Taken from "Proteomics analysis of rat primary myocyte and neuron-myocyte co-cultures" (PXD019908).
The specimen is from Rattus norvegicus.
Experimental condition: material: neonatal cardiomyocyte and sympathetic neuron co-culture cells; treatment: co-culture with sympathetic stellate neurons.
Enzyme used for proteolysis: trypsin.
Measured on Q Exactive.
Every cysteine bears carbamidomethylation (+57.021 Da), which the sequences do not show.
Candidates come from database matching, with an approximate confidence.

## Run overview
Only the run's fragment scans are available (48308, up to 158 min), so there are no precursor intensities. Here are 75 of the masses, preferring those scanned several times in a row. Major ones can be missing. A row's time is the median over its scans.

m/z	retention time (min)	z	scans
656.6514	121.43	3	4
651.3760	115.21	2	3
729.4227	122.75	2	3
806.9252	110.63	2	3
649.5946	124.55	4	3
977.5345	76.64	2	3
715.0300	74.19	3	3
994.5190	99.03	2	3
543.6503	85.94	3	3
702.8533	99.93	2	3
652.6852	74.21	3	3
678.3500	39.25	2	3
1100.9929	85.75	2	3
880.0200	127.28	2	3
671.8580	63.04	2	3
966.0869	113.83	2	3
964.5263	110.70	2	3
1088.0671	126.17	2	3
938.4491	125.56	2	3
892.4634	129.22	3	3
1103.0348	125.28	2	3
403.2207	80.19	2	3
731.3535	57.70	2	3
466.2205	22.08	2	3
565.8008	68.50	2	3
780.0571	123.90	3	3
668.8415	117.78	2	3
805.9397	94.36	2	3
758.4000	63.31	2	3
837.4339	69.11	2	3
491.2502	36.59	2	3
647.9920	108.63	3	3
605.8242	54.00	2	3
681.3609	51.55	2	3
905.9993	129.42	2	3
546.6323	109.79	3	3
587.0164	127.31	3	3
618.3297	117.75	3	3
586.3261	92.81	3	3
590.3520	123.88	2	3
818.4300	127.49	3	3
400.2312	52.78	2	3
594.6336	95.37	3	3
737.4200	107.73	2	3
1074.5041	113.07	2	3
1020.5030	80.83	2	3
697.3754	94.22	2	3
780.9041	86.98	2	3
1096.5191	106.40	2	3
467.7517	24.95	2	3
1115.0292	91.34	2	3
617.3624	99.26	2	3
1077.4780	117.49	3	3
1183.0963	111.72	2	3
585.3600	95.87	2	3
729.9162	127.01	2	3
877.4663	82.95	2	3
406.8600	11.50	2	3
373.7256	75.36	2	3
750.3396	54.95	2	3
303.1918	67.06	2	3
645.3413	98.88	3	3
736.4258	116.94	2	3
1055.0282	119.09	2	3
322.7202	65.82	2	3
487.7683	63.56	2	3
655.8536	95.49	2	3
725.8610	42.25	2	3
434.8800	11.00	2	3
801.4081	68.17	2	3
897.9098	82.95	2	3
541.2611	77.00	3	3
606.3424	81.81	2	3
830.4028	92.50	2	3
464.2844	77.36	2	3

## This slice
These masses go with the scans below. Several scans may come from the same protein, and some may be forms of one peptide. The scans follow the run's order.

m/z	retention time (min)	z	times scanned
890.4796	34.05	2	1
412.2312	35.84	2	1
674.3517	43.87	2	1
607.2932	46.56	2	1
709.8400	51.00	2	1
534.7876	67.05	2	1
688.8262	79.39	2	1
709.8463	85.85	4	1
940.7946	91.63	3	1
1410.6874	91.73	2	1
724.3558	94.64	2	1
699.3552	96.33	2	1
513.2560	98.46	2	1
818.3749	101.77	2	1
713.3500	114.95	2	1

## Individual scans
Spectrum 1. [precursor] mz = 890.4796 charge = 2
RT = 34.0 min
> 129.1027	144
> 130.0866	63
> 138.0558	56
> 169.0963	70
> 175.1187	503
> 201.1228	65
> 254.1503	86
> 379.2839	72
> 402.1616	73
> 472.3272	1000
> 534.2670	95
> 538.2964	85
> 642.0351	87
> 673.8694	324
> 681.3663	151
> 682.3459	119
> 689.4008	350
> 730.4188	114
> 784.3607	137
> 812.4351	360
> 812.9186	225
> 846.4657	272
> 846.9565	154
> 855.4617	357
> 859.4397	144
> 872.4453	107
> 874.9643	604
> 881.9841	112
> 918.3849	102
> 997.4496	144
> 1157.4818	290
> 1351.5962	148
Plausible peptides: no reliable match

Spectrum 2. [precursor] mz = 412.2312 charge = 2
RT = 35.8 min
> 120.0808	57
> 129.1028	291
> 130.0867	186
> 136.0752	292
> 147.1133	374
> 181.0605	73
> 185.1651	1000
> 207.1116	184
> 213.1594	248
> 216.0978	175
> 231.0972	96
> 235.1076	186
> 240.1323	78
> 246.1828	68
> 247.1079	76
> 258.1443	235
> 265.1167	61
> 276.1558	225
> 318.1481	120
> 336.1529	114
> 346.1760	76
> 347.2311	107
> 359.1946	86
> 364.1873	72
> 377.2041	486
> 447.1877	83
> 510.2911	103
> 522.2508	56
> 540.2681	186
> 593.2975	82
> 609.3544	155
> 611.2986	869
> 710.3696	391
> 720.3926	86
Plausible peptides:
* IVAYTEK 99%
Assigned peaks:
y1-H2O: 129.1028
y1-NH3: 130.0867
imm Y: 136.0752
y1: 147.1133
a2: 185.1651
AY-CO internal: 207.1116
b2: 213.1594
TE internal: 231.0972
AY internal: 235.1076
YT-H2O internal: 247.1079
y2-H2O: 258.1443
YT internal: 265.1167
y2: 276.1558
y3-H2O: 359.1946
y3: 377.2041
y4-H2O: 522.2508
y4: 540.2681
y5-H2O: 593.2975
y5: 611.2986
y6: 710.3696

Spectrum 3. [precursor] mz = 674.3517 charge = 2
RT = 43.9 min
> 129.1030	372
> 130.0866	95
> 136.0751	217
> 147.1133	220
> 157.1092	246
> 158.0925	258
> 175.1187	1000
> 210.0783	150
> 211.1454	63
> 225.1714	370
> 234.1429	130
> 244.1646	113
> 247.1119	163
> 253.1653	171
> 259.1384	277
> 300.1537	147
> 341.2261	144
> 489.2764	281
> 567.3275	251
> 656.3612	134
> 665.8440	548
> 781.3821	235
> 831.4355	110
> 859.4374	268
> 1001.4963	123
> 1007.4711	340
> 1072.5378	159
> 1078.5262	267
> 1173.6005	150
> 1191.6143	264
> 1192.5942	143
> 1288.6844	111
Plausible peptides:
* RLAPEYEAAATR 99%
Assigned peaks:
imm Y: 136.0751
y1-H2O: 157.1092
y1-NH3: 158.0925
y1: 175.1187
b2-NH3: 253.1653
y2-NH3: 259.1384
b3: 341.2261
y5: 489.2764
b5: 567.3275
p-NH3^2: 665.8440
y7: 781.3821
a7: 831.4355
b7: 859.4374
b9: 1001.4963
y9: 1007.4711
b10: 1072.5378
y10: 1078.5262
b11: 1173.6005
y11: 1191.6143

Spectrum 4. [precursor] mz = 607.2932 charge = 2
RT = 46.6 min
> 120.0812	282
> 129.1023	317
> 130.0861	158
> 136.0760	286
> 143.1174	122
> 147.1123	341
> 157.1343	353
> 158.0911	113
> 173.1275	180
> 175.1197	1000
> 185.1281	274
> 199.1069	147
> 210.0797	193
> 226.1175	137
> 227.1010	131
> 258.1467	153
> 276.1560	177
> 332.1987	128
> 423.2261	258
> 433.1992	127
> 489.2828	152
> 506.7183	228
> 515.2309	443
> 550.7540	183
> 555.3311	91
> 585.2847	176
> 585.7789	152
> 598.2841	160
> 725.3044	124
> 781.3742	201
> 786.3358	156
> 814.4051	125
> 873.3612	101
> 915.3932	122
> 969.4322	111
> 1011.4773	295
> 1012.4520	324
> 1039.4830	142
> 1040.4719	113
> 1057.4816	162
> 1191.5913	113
Against scan 3, the neutral mass is about 134.12 Da lighter. Recurring here: that scan's y1, y5 and y7. Moved by the same mass: scan 3's b5 to 433.1992 (b4 here), b7 to 725.3044 (b6 here), b11 to 1039.4830 (b10 here).
Plausible peptides:
* LAPEYEAAATR + a sodium ion in place of a proton (+21.982 Da) (site open) 90%
Assigned peaks:
imm Y: 136.0760
a2: 157.1343
y1-NH3: 158.0911
y1: 175.1197
b2: 185.1281
b4: 433.1992
y5: 489.2828
y9-NH3^2: 506.7183
y9^2: 515.2309
y10^2: 550.7540
p-H2O^2: 598.2841
b6: 725.3044
y7: 781.3742
y8-NH3: 915.3932
a10: 1011.4773
y9-NH3: 1012.4520
b10: 1039.4830

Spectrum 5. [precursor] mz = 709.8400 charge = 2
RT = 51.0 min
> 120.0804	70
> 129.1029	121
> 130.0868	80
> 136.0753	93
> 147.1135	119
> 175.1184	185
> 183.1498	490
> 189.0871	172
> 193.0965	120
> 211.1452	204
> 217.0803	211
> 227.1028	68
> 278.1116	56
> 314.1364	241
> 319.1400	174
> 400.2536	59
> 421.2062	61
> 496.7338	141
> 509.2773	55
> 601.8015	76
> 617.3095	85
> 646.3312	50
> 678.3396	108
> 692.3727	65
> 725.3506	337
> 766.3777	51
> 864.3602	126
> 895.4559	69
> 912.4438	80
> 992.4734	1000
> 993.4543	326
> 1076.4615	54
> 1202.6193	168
Plausible peptides:
* SEPIPETNEGPVK and a sodium ion in place of a proton (+21.982 Da), position not fixed by the fragments 90%
Assigned peaks:
y1-H2O: 129.1029
y1-NH3: 130.0868
y1: 147.1135
PI-CO internal: 183.1498
a2: 189.0871
PI internal: 211.1452
b2: 217.0803
EP internal: 227.1028
b3: 314.1364
y4: 400.2536
y9^2: 496.7338
y11^2: 601.8015
y7: 766.3777
y9: 992.4734
b10: 1076.4615
y11: 1202.6193

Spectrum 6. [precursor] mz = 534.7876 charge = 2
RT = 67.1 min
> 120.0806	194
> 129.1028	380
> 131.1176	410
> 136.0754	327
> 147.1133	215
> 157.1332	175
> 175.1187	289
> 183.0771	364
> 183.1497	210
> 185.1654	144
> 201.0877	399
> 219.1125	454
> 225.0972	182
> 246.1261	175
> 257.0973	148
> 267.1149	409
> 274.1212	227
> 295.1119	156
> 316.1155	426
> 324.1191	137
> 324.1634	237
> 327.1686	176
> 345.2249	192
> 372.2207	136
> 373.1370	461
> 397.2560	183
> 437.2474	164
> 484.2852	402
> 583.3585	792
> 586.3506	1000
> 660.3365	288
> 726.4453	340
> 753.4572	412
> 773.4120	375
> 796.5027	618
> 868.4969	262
Plausible peptides:
* [Formyl]-TADGIVSHLK 90%
Assigned peaks:
y1-H2O: 129.1028
y1: 147.1133
b2-H2O: 183.0771
b2: 201.0877
b3: 316.1155
b4: 373.1370
y3: 397.2560
y4: 484.2852
y5: 583.3585
y7: 753.4572
y8: 868.4969

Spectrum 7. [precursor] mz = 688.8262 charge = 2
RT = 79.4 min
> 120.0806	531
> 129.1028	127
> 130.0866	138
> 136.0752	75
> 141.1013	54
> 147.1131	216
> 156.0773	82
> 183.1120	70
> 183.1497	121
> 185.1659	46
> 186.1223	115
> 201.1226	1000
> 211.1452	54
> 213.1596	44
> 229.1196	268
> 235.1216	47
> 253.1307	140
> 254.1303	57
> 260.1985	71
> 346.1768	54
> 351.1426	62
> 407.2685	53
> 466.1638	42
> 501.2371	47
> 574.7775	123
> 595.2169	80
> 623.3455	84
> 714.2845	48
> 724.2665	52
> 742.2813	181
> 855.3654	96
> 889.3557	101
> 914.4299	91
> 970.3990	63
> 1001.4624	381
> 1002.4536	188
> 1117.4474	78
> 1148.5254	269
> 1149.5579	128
Plausible peptides:
* DLFSD[Dehydrated]GHSEFLK 85%
* none of these 15%
Assigned peaks:
imm F: 120.0806
y1-H2O: 129.1028
y1-NH3: 130.0866
y1: 147.1131
a2: 201.1226
b2: 229.1196
y2: 260.1985
y3: 407.2685
y9^2: 501.2371
y10^2: 574.7775
y5: 623.3455
y8: 914.4299
b9: 970.3990
y9: 1001.4624
b10: 1117.4474
y10: 1148.5254

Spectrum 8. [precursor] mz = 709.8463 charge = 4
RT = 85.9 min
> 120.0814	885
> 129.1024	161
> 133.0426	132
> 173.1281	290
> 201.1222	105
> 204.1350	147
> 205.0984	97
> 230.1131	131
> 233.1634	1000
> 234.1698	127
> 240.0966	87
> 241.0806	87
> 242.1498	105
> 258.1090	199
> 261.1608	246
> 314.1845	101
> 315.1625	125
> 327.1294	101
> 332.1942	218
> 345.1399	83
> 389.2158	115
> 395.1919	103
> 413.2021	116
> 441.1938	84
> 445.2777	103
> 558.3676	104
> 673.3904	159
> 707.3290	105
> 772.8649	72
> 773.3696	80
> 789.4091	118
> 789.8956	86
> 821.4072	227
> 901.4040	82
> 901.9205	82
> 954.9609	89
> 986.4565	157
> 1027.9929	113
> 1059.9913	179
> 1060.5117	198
Plausible peptides:
* FIQESIFGLCPHM[Oxidation]TEDNKDLIQGK 99%
Assigned peaks:
imm F: 120.0814
y1-H2O: 129.1024
imm C(cam): 133.0426
SI-CO internal: 173.1281
SI internal: 201.1222
y2: 204.1350
FG internal: 205.0984
QE-CO internal: 230.1131
a2: 233.1634
QE-H2O internal: 240.0966
IQ internal: 242.1498
QE internal: 258.1090
b2: 261.1608
y3-H2O: 314.1845
y3-NH3: 315.1625
QES-H2O internal: 327.1294
y3: 332.1942
QES internal: 345.1399
b3: 389.2158
y4: 445.2777
y5: 558.3676
y6: 673.3904
y13^2: 772.8649
y13^2 iso1: 773.3696
y14^2: 821.4072
y15^2: 901.4040
y17^2: 986.4565
y18^2: 1059.9913

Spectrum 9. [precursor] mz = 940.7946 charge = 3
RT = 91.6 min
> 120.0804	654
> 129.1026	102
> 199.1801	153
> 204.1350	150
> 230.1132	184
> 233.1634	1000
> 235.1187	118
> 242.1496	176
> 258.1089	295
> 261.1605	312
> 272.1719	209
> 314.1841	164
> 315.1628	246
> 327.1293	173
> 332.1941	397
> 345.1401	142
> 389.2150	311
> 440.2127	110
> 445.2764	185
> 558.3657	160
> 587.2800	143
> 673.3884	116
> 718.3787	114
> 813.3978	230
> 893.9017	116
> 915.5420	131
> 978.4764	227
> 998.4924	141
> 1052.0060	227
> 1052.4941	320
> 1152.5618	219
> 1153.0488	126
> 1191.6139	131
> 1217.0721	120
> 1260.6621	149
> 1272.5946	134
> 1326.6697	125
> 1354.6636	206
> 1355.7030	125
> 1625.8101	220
Relative to scan 8, the neutral mass is about 15.99 Da lighter. Recurring here: scan 8's b2, b3, y2, y3, y4, y5 and y6. Shifted by that mass, divided by the ion's charge: scan 8's y14^2 to 813.3978, y17^2 to 978.4764, y18^2 to 1052.0060.
Plausible peptides:
* FIQESIFGLCPHMTEDNKDLIQGK 99%
Assigned peaks:
imm F: 120.0804
y1-H2O: 129.1026
y2: 204.1350
QE-CO internal: 230.1132
a2: 233.1634
PH internal: 235.1187
IQ internal: 242.1496
QE internal: 258.1089
b2: 261.1605
y3-H2O: 314.1841
y3-NH3: 315.1628
QES-H2O internal: 327.1293
y3: 332.1941
QES internal: 345.1401
b3: 389.2150
y4: 445.2764
y5: 558.3657
b5-H2O: 587.2800
y6: 673.3884
b6: 718.3787
y14^2: 813.3978
y8: 915.5420
y17^2: 978.4764
y18^2: 1052.0060
y11: 1260.6621
y14: 1625.8101

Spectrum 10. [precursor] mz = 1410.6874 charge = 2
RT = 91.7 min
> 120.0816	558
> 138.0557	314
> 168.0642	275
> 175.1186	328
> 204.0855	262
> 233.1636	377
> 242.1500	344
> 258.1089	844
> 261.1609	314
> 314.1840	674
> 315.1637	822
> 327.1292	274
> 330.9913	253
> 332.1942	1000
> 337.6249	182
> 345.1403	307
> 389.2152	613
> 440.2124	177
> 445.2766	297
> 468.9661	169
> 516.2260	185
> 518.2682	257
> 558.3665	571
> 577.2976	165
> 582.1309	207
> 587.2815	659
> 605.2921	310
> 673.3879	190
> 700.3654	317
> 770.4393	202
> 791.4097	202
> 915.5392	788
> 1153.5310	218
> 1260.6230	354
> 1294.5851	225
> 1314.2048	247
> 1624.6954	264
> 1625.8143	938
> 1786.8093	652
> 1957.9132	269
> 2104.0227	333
Same neutral mass as scan 9, at another charge and at about the same time. The peaks in common include that scan's b2, b3, y3, y4, y5, y6, y8 and y14.
Plausible peptides:
* FIQESIFGLCPHMTEDNKDLIQGK 90%
Assigned peaks:
imm F: 120.0816
a2: 233.1636
IQ internal: 242.1500
QE internal: 258.1089
b2: 261.1609
y3-H2O: 314.1840
y3-NH3: 315.1637
QES-H2O internal: 327.1292
y3: 332.1942
QES internal: 345.1403
b3: 389.2152
y4: 445.2766
b4: 518.2682
y5: 558.3665
a5: 577.2976
b5-H2O: 587.2815
b5: 605.2921
y6: 673.3879
b6-H2O: 700.3654
y8: 915.5392
y11: 1260.6230
y14: 1625.8143

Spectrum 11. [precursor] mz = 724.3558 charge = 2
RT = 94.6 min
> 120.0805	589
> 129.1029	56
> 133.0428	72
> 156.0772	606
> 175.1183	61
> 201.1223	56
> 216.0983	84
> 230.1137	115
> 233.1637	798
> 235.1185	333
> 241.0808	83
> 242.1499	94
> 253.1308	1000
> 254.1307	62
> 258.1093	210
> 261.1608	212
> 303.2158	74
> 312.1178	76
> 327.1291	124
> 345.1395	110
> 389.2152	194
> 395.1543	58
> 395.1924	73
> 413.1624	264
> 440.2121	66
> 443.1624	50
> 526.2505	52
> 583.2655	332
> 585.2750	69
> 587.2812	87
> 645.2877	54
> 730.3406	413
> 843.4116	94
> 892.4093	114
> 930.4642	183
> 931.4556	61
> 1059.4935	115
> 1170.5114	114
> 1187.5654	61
Plausible peptides:
* FIQESIFGLCPH 99%
Assigned peaks:
imm F: 120.0805
imm C(cam): 133.0428
y1: 156.0772
SI internal: 201.1223
QE-CO internal: 230.1137
a2: 233.1637
y2-H2O: 235.1185
IQ internal: 242.1499
y2: 253.1308
QE internal: 258.1093
b2: 261.1608
QES-H2O internal: 327.1291
QES internal: 345.1395
b3: 389.2152
y3-H2O: 395.1543
y3: 413.1624
y4: 526.2505
y5: 583.2655
y10-H2O^2: 585.2750
b5-H2O: 587.2812
y6: 730.3406
y7: 843.4116
y8: 930.4642
y9: 1059.4935
y10-NH3: 1170.5114
y10: 1187.5654

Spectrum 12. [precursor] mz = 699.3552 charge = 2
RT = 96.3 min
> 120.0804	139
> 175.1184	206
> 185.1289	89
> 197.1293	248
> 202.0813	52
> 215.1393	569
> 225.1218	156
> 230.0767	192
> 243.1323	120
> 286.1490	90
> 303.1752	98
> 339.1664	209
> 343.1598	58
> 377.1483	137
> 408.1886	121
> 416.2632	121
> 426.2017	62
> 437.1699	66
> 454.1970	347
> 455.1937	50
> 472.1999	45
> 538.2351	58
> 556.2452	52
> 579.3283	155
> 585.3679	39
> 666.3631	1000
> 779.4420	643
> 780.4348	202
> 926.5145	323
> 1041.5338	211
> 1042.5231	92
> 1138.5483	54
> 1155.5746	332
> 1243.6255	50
Plausible peptides:
* ELNDFISYLQR 99%
Assigned peaks:
imm F: 120.0804
y1: 175.1184
ND-CO internal: 202.0813
a2: 215.1393
b2-H2O: 225.1218
ND internal: 230.0767
b2: 243.1323
y2-NH3: 286.1490
y2: 303.1752
b3-H2O: 339.1664
LND internal: 343.1598
y3: 416.2632
b4-H2O: 454.1970
b4: 472.1999
y4: 579.3283
y5: 666.3631
y6: 779.4420
y7: 926.5145
y8: 1041.5338
y9-NH3: 1138.5483
y9: 1155.5746

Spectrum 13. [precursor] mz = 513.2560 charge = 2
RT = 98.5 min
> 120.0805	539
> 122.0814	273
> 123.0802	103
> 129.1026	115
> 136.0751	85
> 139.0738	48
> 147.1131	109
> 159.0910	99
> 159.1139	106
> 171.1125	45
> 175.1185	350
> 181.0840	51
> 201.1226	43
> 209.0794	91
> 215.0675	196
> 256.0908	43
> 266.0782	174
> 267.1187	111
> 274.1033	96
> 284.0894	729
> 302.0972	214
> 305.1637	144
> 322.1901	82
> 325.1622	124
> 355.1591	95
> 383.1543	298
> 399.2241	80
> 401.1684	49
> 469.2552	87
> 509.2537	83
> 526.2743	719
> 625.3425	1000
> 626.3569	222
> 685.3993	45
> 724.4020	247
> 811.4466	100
Plausible peptides:
* [Formyl]-DASVVGFFR 90%
Assigned peaks:
imm F: 120.0805
y1: 175.1185
b2: 215.0675
a3: 274.1033
b3-H2O: 284.0894
b3: 302.0972
y2-NH3: 305.1637
y2: 322.1901
b4-H2O: 383.1543
b4: 401.1684
y3: 469.2552
y4-NH3: 509.2537
y4: 526.2743
y5: 625.3425
y6: 724.4020
y7: 811.4466

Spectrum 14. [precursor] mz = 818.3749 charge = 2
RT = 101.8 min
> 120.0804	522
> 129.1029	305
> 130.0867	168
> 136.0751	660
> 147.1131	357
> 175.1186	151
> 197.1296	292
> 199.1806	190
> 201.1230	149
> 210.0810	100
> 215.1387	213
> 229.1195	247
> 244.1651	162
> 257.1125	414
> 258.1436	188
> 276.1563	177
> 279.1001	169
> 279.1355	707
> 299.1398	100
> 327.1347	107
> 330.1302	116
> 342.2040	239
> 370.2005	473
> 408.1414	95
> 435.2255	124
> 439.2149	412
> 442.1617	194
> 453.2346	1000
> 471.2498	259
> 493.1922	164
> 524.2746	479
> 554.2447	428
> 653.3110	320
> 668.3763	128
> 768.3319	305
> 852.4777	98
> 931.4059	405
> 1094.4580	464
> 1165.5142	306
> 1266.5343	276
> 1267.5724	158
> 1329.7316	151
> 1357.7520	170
Plausible peptides:
* [Formyl]-DLLTAYYDVDYEK 90%
Assigned peaks:
y1-H2O: 129.1029
y1-NH3: 130.0867
imm Y: 136.0751
y1: 147.1131
LT-H2O internal: 197.1296
LT internal: 215.1387
a2: 229.1195
b2: 257.1125
y2-H2O: 258.1436
y2: 276.1563
YY-CO internal: 299.1398
YY internal: 327.1347
DVD internal: 330.1302
a3: 342.2040
b3: 370.2005
DYE internal: 408.1414
y3: 439.2149
YYD internal: 442.1617
b4-H2O: 453.2346
b4: 471.2498
YDVD internal: 493.1922
b5-H2O: 524.2746
y4: 554.2447
y5: 653.3110
y6: 768.3319
y7: 931.4059
y8: 1094.4580
y9: 1165.5142
y10: 1266.5343

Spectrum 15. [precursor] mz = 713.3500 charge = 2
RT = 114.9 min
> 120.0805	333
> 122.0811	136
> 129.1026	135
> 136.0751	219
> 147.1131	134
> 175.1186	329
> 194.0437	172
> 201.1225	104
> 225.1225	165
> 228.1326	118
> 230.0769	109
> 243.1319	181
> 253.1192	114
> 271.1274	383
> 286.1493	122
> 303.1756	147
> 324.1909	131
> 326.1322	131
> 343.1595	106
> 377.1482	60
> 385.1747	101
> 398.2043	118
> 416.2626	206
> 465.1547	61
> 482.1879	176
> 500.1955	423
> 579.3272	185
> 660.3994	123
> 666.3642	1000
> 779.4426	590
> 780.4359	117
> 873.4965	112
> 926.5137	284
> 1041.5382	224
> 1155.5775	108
Against scan 12, this peptide measures about 27.99 Da heavier. The peaks in common include that scan's y2, y3, y4, y5, y6, y7, y8 and y9. Moved by the same mass: that scan's b2 to 271.1274, b4 to 500.1955.
Plausible peptides:
* [Formyl]-ELNDFISYLQR 85%
* none of these 15%
Assigned peaks:
imm F: 120.0805
imm Y: 136.0751
y1: 175.1186
IS internal: 201.1225
LN internal: 228.1326
ND internal: 230.0769
a2: 243.1319
b2-H2O: 253.1192
b2: 271.1274
y2-NH3: 286.1493
y2: 303.1756
LND internal: 343.1595
NDF internal: 377.1482
b3: 385.1747
y3: 416.2626
b4-H2O: 482.1879
b4: 500.1955
y4: 579.3272
y5: 666.3642
y6: 779.4426
y7: 926.5137
y8: 1041.5382
y9: 1155.5775

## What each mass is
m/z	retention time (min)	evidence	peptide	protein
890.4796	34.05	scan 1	unknown	-
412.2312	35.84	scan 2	IVAYTEK	Pdia3
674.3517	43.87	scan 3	RLAPEYEAAATR	Pdia3
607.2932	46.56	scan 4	LAPEYEAAATR plus a sodium ion in place of a proton (+21.982 Da), site not determined	Pdia3
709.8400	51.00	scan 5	SEPIPETNEGPVK with a sodium ion in place of a proton (+21.982 Da) (unlocalised)	Pdia3
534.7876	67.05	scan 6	[Formyl]-TADGIVSHLK	Pdia3
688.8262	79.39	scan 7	DLFSD[Dehydrated]GHSEFLK	Pdia3
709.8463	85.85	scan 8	FIQESIFGLCPHM[Oxidation]TEDNKDLIQGK	Pdia3
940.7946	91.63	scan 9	FIQESIFGLCPHMTEDNKDLIQGK	Pdia3
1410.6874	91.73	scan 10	FIQESIFGLCPHMTEDNKDLIQGK	Pdia3
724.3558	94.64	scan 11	FIQESIFGLCPH	Pdia3
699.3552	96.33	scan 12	ELNDFISYLQR	Pdia3
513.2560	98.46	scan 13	[Formyl]-DASVVGFFR	Pdia3
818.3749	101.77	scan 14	[Formyl]-DLLTAYYDVDYEK	Pdia3
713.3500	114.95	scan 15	[Formyl]-ELNDFISYLQR	Pdia3

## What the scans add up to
- Scans 2, 3, 4, 5, 6, 7, 8, 9, 10, 11, 12, 13, 14 and 15: 11 peptides of Protein disulfide-isomerase A3 (Pdia3, P11598). These scans cover residues 62-73, 120-129, 153-173, 219-225, 235-271, 367-379 and 472-482 of its 505 residues.